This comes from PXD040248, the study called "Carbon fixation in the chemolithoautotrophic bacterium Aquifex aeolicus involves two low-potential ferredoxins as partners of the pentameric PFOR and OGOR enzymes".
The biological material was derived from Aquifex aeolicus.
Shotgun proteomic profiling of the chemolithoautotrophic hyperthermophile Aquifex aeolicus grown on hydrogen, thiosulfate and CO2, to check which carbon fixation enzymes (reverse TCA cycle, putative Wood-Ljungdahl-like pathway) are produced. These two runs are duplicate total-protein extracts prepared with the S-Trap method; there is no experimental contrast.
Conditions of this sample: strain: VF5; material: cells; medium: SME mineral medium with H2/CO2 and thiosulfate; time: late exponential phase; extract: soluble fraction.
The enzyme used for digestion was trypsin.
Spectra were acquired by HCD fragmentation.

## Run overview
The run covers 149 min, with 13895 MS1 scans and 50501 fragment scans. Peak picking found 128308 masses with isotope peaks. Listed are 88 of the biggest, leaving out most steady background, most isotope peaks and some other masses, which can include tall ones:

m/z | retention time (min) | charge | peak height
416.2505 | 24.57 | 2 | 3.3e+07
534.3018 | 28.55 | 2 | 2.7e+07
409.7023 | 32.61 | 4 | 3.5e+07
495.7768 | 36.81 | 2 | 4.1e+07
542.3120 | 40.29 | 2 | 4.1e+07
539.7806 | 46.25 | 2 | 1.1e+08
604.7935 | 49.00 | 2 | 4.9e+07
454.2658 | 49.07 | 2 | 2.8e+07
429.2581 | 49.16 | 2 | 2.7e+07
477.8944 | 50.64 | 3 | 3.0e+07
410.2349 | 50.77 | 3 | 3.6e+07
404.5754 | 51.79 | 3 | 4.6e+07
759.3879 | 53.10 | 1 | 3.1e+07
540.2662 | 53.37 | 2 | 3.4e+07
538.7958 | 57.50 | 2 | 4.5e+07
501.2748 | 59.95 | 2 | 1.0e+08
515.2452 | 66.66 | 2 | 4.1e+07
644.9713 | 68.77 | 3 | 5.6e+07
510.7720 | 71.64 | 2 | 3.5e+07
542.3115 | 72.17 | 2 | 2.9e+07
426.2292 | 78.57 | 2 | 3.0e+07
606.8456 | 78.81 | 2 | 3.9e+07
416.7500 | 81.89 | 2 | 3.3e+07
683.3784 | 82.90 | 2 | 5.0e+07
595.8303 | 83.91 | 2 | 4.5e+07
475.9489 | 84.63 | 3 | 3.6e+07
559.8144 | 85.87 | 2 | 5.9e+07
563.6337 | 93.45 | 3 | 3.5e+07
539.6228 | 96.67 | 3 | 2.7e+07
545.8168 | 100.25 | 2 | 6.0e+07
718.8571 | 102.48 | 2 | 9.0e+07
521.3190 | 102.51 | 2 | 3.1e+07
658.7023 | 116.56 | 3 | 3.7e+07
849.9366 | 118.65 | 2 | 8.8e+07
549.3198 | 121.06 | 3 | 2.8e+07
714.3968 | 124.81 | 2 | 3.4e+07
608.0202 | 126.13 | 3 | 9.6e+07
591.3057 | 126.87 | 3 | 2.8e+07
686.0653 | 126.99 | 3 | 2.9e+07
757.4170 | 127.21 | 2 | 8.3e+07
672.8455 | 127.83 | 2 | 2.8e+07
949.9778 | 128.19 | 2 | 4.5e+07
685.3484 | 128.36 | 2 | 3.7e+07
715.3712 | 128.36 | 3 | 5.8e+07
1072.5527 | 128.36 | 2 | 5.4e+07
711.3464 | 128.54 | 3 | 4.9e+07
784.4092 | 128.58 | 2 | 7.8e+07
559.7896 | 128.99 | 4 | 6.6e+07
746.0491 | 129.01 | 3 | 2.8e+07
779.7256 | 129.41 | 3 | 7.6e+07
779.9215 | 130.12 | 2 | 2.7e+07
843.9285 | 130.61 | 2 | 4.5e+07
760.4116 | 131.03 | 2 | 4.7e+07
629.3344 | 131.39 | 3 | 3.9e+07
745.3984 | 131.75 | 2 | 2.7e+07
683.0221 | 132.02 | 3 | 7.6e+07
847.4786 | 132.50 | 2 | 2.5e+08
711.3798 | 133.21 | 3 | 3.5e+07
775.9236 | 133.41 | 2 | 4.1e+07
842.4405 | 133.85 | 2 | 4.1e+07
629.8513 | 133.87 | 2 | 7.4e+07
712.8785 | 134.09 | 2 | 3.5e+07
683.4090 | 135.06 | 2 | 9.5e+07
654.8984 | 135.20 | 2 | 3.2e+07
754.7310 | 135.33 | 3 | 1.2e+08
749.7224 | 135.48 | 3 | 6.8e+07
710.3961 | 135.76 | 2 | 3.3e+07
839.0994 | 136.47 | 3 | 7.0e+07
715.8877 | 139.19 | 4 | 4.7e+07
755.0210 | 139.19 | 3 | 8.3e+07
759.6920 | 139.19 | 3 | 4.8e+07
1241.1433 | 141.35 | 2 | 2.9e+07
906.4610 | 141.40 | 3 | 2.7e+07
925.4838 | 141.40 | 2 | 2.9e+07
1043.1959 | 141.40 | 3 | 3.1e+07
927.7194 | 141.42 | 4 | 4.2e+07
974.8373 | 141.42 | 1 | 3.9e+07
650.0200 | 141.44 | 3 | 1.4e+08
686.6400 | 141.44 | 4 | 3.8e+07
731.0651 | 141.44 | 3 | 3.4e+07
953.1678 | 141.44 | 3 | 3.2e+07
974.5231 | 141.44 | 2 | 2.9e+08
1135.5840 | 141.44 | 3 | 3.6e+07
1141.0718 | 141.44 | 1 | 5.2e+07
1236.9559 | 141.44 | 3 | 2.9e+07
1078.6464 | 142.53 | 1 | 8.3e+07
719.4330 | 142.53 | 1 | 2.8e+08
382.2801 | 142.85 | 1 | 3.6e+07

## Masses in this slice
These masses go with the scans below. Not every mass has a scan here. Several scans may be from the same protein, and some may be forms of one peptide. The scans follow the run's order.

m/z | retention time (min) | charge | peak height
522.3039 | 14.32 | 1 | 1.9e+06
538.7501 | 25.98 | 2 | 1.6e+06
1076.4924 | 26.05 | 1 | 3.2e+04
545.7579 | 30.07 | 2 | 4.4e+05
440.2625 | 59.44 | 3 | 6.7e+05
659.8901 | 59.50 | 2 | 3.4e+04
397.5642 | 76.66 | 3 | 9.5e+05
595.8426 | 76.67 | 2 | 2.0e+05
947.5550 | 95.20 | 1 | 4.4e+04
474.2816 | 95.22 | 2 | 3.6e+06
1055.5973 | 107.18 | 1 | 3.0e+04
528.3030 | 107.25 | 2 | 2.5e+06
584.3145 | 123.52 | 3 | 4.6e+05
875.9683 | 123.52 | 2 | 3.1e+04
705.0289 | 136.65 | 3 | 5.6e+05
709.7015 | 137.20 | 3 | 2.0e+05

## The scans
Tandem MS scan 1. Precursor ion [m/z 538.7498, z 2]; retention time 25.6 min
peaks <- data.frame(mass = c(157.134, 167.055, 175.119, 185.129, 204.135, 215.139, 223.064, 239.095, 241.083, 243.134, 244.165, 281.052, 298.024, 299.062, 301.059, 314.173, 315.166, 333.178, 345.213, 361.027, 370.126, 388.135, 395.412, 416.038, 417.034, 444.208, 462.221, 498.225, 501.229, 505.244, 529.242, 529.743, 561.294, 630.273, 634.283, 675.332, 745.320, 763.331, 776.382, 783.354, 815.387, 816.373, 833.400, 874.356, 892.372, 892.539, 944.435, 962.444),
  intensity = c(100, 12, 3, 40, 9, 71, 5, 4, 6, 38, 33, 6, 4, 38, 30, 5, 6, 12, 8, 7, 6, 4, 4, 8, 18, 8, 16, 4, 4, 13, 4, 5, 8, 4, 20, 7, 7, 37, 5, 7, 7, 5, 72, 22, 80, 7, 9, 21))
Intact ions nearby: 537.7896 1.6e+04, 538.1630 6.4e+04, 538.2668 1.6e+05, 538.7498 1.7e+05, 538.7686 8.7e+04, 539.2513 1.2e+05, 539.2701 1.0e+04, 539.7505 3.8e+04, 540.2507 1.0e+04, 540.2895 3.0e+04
Assignment: ALEEEC[+57.0215]TPK
Assignment confidence: very strong
Source protein: Polyribonucleotide nucleotidyltransferase (pnp, O66593)
Fragment assignments: 157.134: a2 | 185.129: b2 | 244.165: y2 | 314.173: b3 | 345.213: y3 | 370.126: EEE-H2O internal | 388.135: EEE internal | 505.244: y4 | 529.743: precursor-H2O(2+) | 634.283: y5 | 745.320: y6-H2O | 763.331: y6 | 874.356: y7-H2O | 892.372: y7
Further peaks fit a co-eluting peptide: LEGTNVEEGK [z=2] - 204.135: y2 | 243.134: b2 | 333.178: y3 | 462.221: y4 | 675.332: y6 | 776.382: y7 | 833.400: y8 | 962.444: y9

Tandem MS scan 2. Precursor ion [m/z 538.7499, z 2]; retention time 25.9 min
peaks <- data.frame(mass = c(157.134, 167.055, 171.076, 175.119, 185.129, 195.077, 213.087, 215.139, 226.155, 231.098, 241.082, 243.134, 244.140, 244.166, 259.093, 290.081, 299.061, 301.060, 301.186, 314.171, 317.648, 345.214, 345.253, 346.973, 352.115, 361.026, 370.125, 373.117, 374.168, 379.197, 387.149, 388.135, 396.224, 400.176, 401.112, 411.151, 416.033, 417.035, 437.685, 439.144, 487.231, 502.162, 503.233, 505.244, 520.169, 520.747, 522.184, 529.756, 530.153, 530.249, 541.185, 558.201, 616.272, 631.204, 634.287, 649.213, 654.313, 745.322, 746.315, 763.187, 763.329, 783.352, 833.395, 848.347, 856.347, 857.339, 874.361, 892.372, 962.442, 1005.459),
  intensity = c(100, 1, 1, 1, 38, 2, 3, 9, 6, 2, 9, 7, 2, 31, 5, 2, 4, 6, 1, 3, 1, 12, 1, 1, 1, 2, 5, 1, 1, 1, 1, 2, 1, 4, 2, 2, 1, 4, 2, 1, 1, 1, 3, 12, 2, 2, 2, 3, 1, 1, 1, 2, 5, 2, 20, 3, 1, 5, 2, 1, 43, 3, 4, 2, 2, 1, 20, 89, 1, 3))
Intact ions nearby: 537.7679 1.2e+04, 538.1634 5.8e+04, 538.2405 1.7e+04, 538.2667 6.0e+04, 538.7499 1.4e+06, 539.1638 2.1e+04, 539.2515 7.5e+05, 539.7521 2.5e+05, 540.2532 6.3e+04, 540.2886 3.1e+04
Same precursor as scan 1 and at about the same time. Recurring here: that scan's b2, b3, y2, y3, y4, y5, y6 and y7.
Assignment: ALEEEC[+57.0215]TPK
Assignment confidence: very strong
Source protein: Polyribonucleotide nucleotidyltransferase (pnp, O66593)
Fragment assignments: 157.134: a2 | 185.129: b2 | 215.139: LE-CO internal | 226.155: y2-H2O | 231.098: EE-CO internal | 241.082: EE-H2O internal | 243.134: LE internal | 244.166: y2 | 259.093: EE internal | 290.081: EC[+57.0215] internal | 314.171: b3 | 317.648: y5(2+) | 345.214: y3 | 370.125: EEE-H2O internal | 388.135: EEE internal | 437.685: y7-H2O(2+) | 487.231: y4-H2O | 503.233: y8(2+) | 505.244: y4 | 520.169: EEC[+57.0215]T internal | 616.272: y5-H2O | 634.287: y5 | 745.322: y6-H2O | 763.329: y6 | 874.361: y7-H2O | 892.372: y7 | 1005.459: y8

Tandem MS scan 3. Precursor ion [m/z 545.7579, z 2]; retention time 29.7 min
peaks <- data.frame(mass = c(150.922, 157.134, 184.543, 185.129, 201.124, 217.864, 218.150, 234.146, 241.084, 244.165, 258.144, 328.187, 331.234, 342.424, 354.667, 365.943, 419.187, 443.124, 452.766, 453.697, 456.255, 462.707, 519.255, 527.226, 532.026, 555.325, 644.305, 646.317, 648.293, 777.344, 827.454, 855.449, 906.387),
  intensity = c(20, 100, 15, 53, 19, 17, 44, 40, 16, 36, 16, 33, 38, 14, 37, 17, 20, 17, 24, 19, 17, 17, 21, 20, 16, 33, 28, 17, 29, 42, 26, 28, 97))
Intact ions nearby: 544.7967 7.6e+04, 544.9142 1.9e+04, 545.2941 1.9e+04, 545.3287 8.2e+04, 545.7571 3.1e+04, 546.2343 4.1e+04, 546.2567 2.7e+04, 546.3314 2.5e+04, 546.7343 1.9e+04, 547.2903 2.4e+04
Compared with scan 2, this peptide measures about 14.02 Da heavier. Recurring here: that scan's b2 and y2. Moved by the same mass: scan 2's y4 to 519.255, y6 to 777.344, y7 to 906.387.
Assignment: ALEEEC[+71.0371]TPK
Assignment confidence: moderate
Source protein: Polyribonucleotide nucleotidyltransferase (pnp, O66593), if the peptide is right
Fragment assignments: 157.134: a2 | 185.129: b2 | 244.165: y2 | 328.187: y3-NH3 | 453.697: y7(2+) | 519.255: y4 | 777.344: y6 | 906.387: y7

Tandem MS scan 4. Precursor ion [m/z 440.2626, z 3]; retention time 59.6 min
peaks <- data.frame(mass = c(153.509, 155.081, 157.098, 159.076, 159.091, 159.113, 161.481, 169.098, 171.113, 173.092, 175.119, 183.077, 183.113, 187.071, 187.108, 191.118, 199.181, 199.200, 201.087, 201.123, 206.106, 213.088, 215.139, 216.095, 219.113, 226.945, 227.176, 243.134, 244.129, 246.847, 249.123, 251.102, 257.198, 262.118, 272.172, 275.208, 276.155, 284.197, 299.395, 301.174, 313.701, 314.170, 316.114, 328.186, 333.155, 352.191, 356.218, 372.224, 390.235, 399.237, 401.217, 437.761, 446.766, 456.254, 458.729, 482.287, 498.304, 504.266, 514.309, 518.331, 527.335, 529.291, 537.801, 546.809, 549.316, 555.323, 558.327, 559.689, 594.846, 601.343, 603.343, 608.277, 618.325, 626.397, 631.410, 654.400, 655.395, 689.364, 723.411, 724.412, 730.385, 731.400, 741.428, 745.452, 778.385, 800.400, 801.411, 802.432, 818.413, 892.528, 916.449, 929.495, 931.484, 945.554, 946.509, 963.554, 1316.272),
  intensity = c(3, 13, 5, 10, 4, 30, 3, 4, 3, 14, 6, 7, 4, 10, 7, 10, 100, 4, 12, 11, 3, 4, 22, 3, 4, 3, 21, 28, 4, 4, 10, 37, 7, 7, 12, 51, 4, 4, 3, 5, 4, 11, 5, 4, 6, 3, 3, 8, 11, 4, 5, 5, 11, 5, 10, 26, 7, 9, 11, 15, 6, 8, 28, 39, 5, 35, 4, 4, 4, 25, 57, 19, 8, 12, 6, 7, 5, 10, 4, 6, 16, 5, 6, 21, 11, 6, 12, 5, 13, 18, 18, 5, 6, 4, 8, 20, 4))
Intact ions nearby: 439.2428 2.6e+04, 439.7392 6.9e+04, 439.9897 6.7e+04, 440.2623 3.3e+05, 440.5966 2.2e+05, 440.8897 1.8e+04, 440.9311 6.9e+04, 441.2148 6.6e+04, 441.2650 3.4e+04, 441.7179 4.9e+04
Assignment: ILEAFNIKDKK
Assignment confidence: very strong
Source protein: Polyribonucleotide nucleotidyltransferase (pnp, O66593)
Fragment assignments: 173.092: EA-CO internal | 183.077: EA-H2O internal | 187.108: y3-NH3(2+) | 191.118: AF-CO internal | 199.181: a2 | 201.087: EA internal | 215.139: LE-CO internal | 219.113: AF internal | 227.176: b2 | 243.134: LE internal | 244.129: KD internal | 257.198: y2-H2O | 262.118: FN internal | 275.208: y2 | 314.170: LEA internal | 333.155: AFN internal | 356.218: b3 | 372.224: y3-H2O | 390.235: y3 | 437.761: y7-H2O(2+) | 446.766: y7(2+) | 482.287: y8(2+) | 518.331: y4 | 537.801: y9-H2O(2+) | 546.809: y9(2+) | 603.343: y10(2+) | 631.410: y5 | 745.452: y6 | 892.528: y7 | 945.554: y8-H2O | 963.554: y8

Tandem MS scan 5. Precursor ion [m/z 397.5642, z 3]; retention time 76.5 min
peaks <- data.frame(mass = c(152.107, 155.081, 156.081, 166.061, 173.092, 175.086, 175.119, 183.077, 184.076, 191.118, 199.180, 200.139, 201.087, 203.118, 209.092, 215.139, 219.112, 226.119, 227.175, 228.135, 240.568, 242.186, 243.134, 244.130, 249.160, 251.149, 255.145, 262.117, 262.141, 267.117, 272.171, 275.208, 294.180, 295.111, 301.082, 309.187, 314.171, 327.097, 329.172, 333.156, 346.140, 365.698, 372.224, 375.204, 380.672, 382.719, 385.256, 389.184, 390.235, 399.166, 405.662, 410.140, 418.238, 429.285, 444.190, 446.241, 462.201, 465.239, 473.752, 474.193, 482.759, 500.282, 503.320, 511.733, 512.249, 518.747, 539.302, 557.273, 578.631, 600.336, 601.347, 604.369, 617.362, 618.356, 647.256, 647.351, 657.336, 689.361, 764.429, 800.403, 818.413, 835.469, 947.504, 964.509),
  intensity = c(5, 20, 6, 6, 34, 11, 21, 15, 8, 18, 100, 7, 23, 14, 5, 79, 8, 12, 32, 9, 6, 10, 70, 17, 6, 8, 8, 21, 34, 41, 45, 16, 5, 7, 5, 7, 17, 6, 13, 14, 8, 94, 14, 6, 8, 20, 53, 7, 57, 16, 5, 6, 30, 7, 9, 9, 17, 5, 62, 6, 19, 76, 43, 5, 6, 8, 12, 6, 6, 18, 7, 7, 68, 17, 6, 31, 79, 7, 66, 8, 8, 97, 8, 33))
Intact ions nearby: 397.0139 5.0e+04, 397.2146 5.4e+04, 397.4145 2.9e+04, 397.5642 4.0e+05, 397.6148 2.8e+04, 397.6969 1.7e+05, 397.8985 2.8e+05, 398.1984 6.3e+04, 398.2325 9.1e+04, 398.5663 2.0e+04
Against scan 4, this peptide measures about 128.10 Da lighter. Shared peaks include scan 4's b2. Shifted by that mass: scan 4's y3 to 262.141 (y2 here), y4 to 390.235 (y3 here), y5 to 503.320 (y4 here), y6 to 617.362 (y5 here), y7 to 764.429 (y6 here).
Assignment: ILEAFNIKDK
Assignment confidence: very strong
Source protein: Polyribonucleotide nucleotidyltransferase (pnp, O66593)
Fragment assignments: 199.180: a2 | 227.175: b2 | 244.130: y2-H2O | 262.141: y2 | 309.187: y5(2+) | 314.171: LEA internal | 333.156: AFN internal | 372.224: y3-H2O | 375.204: FNI internal | 382.719: y6(2+) | 390.235: y3 | 418.238: y7(2+) | 446.241: AFNI internal | 462.201: EAFN internal | 473.752: y8-H2O(2+) | 482.759: y8(2+) | 503.320: y4 | 539.302: y9(2+) | 600.336: y5-NH3 | 617.362: y5 | 764.429: y6 | 835.469: y7 | 964.509: y8

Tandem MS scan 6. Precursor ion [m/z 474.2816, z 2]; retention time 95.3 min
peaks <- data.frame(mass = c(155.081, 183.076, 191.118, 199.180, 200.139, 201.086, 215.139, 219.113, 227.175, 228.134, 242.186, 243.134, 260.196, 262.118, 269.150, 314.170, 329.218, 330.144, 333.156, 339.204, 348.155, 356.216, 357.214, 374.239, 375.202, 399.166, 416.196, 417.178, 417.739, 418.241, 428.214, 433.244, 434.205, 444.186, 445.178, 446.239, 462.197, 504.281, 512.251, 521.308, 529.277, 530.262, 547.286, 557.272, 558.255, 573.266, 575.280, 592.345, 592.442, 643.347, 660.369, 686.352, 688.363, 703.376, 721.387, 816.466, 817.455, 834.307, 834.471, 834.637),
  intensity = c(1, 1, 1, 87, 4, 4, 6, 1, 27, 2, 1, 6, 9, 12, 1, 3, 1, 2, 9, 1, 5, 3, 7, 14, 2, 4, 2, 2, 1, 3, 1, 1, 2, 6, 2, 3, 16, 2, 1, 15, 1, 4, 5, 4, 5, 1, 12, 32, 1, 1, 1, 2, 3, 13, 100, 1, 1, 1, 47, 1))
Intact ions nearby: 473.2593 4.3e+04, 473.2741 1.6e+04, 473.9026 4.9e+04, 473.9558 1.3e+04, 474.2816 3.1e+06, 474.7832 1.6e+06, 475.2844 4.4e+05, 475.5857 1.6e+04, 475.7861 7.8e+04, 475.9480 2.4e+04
Relative to scan 5, this peptide measures about 243.12 Da lighter. Shared peaks include that scan's b2. Moved by the same mass: scan 5's y4 to 260.196 (y2 here), y5 to 374.239 (y3 here), y6 to 521.308 (y4 here), y7 to 592.345 (y5 here), y8 to 721.387 (y6 here).
Assignment: ILEAFNIK
Assignment confidence: very strong
Source protein: Polyribonucleotide nucleotidyltransferase (pnp, O66593)
Fragment assignments: 183.076: EA-H2O internal | 191.118: AF-CO internal | 199.180: a2 | 200.139: NI-CO internal | 201.086: EA internal | 215.139: LE-CO internal | 219.113: AF internal | 227.175: b2 | 228.134: NI internal | 242.186: y2-H2O | 243.134: LE internal | 260.196: y2 | 262.118: FN internal | 314.170: LEA internal | 330.144: EAF-H2O internal | 333.156: AFN internal | 348.155: EAF internal | 356.216: b3 | 357.214: y3-NH3 | 374.239: y3 | 375.202: FNI internal | 417.739: y7(2+) | 446.239: AFNI internal | 462.197: EAFN internal | 504.281: y4-NH3 | 521.308: y4 | 592.345: y5 | 660.369: a6 | 688.363: b6 | 703.376: y6-H2O | 721.387: y6 | 816.466: y7-H2O | 834.471: y7

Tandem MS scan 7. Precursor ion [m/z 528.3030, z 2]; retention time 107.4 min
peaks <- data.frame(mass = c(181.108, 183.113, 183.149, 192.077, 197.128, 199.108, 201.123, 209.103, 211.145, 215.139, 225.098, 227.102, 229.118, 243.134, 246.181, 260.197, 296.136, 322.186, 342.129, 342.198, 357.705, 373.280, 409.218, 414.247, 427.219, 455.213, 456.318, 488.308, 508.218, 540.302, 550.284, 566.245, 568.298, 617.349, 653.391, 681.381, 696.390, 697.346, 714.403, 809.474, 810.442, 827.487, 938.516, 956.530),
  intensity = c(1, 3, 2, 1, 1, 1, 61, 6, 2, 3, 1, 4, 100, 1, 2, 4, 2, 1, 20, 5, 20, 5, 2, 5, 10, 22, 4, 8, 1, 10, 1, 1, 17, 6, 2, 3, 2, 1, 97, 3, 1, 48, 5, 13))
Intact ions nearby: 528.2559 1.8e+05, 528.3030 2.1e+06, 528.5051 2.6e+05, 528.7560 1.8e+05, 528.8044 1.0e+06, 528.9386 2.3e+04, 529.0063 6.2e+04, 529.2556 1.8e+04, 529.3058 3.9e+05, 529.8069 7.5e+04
Assignment: VELPEDILK
Assignment confidence: very strong
Source protein: Polyribonucleotide nucleotidyltransferase (pnp, O66593)
Fragment assignments: 183.149: LP-CO internal | 199.108: PE-CO internal | 201.123: a2 | 211.145: LP internal | 215.139: EL-CO internal | 227.102: PE internal | 229.118: b2 | 243.134: EL internal | 260.197: y2 | 342.129: PED internal | 342.198: b3 | 357.705: y6(2+) | 373.280: y3 | 414.247: y7(2+) | 455.213: LPED internal | 488.308: y4 | 540.302: a5 | 550.284: b5-H2O | 568.298: b5 | 617.349: y5 | 696.390: y6-H2O | 714.403: y6 | 809.474: y7-H2O | 827.487: y7 | 938.516: y8-H2O | 956.530: y8

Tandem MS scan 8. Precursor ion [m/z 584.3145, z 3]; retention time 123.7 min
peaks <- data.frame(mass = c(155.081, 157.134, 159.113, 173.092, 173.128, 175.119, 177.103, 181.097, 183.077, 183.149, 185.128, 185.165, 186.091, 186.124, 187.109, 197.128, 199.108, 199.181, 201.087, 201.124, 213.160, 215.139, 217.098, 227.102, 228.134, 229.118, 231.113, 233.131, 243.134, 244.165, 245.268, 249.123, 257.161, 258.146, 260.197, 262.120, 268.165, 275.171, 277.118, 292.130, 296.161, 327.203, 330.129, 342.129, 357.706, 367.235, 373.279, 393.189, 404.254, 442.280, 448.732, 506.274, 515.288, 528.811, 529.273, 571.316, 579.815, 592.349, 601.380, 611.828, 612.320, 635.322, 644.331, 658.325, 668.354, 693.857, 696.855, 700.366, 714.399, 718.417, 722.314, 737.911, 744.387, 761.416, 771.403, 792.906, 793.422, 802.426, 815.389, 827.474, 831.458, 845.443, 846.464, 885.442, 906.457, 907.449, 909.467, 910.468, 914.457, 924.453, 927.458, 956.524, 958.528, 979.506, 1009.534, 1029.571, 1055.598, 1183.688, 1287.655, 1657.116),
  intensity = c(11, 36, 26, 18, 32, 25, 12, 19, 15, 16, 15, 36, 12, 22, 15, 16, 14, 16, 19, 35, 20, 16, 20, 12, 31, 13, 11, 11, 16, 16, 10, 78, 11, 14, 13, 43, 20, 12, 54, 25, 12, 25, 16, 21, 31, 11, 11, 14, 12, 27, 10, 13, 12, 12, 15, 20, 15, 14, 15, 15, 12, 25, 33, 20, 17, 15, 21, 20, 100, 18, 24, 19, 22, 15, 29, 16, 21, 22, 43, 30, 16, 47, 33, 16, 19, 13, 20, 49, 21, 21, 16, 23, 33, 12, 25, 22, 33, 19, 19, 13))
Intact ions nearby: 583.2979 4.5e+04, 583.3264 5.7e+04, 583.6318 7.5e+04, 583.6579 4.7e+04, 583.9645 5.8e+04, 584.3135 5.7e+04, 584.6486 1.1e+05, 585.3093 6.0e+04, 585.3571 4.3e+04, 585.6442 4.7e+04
Compared with scan 7, this peptide measures about 695.33 Da heavier. Recurring here: scan 7's y2, y3, y6, y6(2+), y7 and y8. Shifted by that mass: that scan's b2 to 924.453 (b7 here).
Assignment: FEYQKVELPEDILK
Assignment confidence: very strong
Source protein: Polyribonucleotide nucleotidyltransferase (pnp, O66593)
Fragment assignments: 249.123: a2 | 260.197: y2 | 277.118: b2 | 342.129: PED internal | 357.706: y6(2+) | 373.279: y3 | 592.349: y10(2+) | 714.399: y6 | 737.911: y12(2+) | 793.422: y13-H2O(2+) | 802.426: y13(2+) | 827.474: y7 | 924.453: b7 | 956.524: y8 | 1055.598: y9 | 1183.688: y10

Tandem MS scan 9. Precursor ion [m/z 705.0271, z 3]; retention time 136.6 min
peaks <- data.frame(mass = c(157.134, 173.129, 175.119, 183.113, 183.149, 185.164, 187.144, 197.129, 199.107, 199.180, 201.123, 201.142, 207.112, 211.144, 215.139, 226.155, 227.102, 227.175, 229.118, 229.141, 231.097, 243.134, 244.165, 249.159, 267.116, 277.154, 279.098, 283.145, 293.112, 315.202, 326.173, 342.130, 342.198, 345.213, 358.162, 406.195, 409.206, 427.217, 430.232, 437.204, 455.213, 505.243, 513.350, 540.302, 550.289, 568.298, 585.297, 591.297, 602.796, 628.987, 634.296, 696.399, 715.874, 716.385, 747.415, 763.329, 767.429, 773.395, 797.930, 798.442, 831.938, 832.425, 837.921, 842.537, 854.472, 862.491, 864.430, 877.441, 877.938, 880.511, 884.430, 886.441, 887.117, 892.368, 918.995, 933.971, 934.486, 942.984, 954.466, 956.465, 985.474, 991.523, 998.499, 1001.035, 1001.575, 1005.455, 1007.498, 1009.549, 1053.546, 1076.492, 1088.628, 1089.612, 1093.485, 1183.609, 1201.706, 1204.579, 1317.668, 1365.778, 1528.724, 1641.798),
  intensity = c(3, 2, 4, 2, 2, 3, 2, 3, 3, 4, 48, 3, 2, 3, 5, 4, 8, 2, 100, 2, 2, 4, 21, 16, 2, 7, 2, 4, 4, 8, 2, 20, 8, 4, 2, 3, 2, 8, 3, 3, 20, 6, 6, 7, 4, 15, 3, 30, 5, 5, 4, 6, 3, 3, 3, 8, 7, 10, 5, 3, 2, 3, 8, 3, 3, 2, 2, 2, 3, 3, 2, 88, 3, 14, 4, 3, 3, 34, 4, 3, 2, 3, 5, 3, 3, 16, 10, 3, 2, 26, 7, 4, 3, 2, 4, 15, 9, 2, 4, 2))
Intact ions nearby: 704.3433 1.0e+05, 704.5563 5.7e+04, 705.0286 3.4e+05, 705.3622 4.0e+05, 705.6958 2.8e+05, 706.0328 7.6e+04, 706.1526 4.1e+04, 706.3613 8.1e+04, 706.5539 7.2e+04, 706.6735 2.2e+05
Compared with scan 2, the neutral mass is about 1036.57 Da heavier. Shared peaks include scan 2's y2, y3, y4, y6, y7 and y8.
Assignment: VELPEDILKALEEEC[+57.0215]TPK
Assignment confidence: very strong
Source protein: Polyribonucleotide nucleotidyltransferase (pnp, O66593)
Fragment assignments: 183.149: LP-CO internal | 199.107: TP internal | 199.180: IL-CO internal | 201.123: a2 | 211.144: LP internal | 215.139: EL-CO internal | 226.155: y2-H2O | 227.102: PE internal | 227.175: IL internal | 229.118: b2 | 243.134: EL internal | 244.165: y2 | 342.130: PED internal | 342.198: b3 | 345.213: y3 | 358.162: EDI internal | 455.213: LPED internal | 505.243: y4 | 540.302: a5 | 550.289: b5-H2O | 568.298: b5 | 591.297: y15(3+) | 602.796: y10(2+) | 628.987: y16(3+) | 715.874: y12(2+) | 763.329: y6 | 773.395: y13(2+) | 837.921: y14(2+) | 877.441: y15-H2O(2+) | 877.938: y15-H2O(2+) iso1 | 886.441: y15(2+) | 892.368: y7 | 933.971: y16-H2O(2+) | 942.984: y16(2+) | 998.499: y17-H2O(2+) | 1005.455: y8 | 1007.498: y17(2+) | 1076.492: y9 | 1204.579: y10 | 1317.668: y11

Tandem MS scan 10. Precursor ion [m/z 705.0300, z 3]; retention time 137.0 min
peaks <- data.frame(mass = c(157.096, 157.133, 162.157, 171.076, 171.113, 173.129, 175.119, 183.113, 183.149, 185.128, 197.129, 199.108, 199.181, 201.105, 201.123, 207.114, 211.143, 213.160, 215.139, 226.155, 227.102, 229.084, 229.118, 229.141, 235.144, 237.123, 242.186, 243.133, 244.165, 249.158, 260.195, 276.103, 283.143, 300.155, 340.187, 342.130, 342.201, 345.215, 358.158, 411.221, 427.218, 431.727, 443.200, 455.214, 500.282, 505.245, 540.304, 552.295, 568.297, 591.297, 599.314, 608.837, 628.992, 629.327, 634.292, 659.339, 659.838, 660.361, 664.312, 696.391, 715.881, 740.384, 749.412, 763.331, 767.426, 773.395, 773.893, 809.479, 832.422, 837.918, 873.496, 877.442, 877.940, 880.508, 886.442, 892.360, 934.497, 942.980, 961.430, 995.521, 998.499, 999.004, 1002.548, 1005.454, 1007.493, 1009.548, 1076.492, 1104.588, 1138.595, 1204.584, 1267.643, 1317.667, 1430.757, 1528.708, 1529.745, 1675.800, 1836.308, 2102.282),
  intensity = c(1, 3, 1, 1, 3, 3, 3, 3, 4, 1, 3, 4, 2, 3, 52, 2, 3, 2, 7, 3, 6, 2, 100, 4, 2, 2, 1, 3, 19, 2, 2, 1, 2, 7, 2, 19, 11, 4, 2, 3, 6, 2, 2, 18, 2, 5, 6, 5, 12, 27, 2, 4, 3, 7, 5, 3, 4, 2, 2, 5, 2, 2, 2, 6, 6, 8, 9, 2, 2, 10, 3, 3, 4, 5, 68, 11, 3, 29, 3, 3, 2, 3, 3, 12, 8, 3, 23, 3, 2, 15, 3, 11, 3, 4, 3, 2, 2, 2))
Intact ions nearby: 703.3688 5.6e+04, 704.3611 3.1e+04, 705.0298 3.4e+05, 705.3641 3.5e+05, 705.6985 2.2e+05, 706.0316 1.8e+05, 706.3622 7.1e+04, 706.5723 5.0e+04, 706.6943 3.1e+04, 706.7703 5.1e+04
The same precursor as scan 9 and at about the same time. Shared peaks include scan 9's y12(2+), y13(2+), y14(2+), y15(2+), y15(3+), y16(2+), y16(3+) and y17(2+).
Assignment: VELPEDILKALEEEC[+57.0215]TPK
Assignment confidence: very strong
Source protein: Polyribonucleotide nucleotidyltransferase (pnp, O66593)
Fragment assignments: 157.133: AL-CO internal | 171.113: TP-CO internal | 183.149: LP-CO internal | 185.128: AL internal | 199.108: TP internal | 201.123: a2 | 211.143: LP internal | 215.139: EL-CO internal | 226.155: y2-H2O | 227.102: PE internal | 229.118: b2 | 242.186: LK internal | 243.133: EL internal | 244.165: y2 | 340.187: ELP internal | 342.130: PED internal | 342.201: b3 | 345.215: y3 | 358.158: EDI internal | 455.214: LPED internal | 505.245: y4 | 540.304: a5 | 568.297: b5 | 591.297: y15(3+) | 628.992: y16(3+) | 629.327: y16(3+) iso1 | 634.292: y5 | 659.339: y11(2+) | 659.838: y11(2+) iso1 | 696.391: PEDILK internal | 715.881: y12(2+) | 763.331: y6 | 773.395: y13(2+) | 773.893: y13(2+) iso1 | 837.918: y14(2+) | 877.442: y15-H2O(2+) | 877.940: y15-NH3(2+) | 886.442: y15(2+) | 892.360: y7 | 942.980: y16(2+) | 998.499: y17-H2O(2+) | 999.004: y17-NH3(2+) | 1005.454: y8 | 1007.493: y17(2+) | 1076.492: y9 | 1204.584: y10 | 1317.667: y11 | 1430.757: y12

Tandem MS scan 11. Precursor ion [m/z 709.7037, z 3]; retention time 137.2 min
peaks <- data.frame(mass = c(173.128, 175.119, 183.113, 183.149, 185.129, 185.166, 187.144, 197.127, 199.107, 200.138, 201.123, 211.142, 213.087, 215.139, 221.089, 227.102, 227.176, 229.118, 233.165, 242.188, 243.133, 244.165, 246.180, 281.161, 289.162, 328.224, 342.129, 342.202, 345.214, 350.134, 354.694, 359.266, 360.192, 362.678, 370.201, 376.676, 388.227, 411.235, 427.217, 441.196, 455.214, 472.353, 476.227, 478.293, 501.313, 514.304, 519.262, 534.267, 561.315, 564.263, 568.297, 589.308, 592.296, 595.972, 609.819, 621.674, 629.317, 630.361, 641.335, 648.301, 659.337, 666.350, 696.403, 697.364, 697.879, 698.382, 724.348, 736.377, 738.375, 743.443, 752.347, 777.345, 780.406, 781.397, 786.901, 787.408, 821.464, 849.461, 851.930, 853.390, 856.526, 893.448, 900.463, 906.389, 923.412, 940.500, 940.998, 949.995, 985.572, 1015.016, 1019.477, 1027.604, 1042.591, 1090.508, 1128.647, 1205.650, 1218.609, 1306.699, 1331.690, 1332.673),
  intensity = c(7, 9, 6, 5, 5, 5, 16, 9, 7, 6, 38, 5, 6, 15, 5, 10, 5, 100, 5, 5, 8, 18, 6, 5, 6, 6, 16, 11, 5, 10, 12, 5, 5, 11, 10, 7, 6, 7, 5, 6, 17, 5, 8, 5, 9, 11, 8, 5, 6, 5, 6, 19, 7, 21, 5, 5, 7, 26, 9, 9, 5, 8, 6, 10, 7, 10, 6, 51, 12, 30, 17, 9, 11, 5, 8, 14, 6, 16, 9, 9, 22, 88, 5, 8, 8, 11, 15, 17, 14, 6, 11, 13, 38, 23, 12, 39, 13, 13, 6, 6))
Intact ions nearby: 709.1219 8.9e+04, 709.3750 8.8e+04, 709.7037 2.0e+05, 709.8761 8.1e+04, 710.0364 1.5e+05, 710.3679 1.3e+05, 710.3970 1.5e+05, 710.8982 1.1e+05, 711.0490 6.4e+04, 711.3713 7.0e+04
Relative to scan 10, this peptide measures about 14.02 Da heavier. The peaks in common include scan 10's b2, b3, b5, y2 and y3. Shifted by that mass: that scan's y4 to 519.262, y5 to 648.301, y6 to 777.345, y7 to 906.389, y8 to 1019.477.
Assignment: VELPEDILKALEEEC[+71.0371]TPK
Assignment confidence: strong
Source protein: Polyribonucleotide nucleotidyltransferase (pnp, O66593)
Fragment assignments: 201.123: a2 | 229.118: b2 | 244.165: y2 | 342.129: PED internal | 342.202: b3 | 345.214: y3 | 455.214: LPED internal | 519.262: y4 | 568.297: b5 | 595.972: y15(3+) | 648.301: y5 | 666.350: y11(2+) | 777.345: y6 | 780.406: y13(2+) | 893.448: y15(2+) | 906.389: y7 | 940.998: y16-H2O(2+) | 949.995: y16(2+) | 1019.477: y8 | 1090.508: y9 | 1218.609: y10 | 1331.690: y11

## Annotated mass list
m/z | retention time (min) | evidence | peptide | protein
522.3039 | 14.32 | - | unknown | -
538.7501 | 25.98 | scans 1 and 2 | ALEEEC[+57.0215]TPK | pnp
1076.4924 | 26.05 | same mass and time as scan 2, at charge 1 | ALEEEC[+57.0215]TPK | pnp
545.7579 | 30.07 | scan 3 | ALEEEC[+71.0371]TPK (uncertain) | pnp, if the peptide is right
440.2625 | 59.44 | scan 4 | ILEAFNIKDKK | pnp
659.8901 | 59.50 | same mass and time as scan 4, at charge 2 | ILEAFNIKDKK | pnp
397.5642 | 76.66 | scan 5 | ILEAFNIKDK | pnp
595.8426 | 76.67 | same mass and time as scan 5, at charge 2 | ILEAFNIKDK | pnp
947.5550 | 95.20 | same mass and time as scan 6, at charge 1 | ILEAFNIK | pnp
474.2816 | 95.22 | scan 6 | ILEAFNIK | pnp
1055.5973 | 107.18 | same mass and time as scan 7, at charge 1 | VELPEDILK | pnp
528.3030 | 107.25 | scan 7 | VELPEDILK | pnp
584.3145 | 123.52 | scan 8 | FEYQKVELPEDILK | pnp
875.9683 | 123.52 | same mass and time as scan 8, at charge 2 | FEYQKVELPEDILK | pnp
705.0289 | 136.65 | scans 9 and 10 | VELPEDILKALEEEC[+57.0215]TPK | pnp
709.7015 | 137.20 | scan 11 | VELPEDILKALEEEC[+71.0371]TPK | pnp

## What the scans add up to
- Scans 1, 2, 4, 5, 6, 7, 8, 9, 10 and 11: 7 peptides of Polyribonucleotide nucleotidyltransferase (pnp, O66593). These scans cover residues 231-264 of its 775 residues. Scan 3 may belong here too.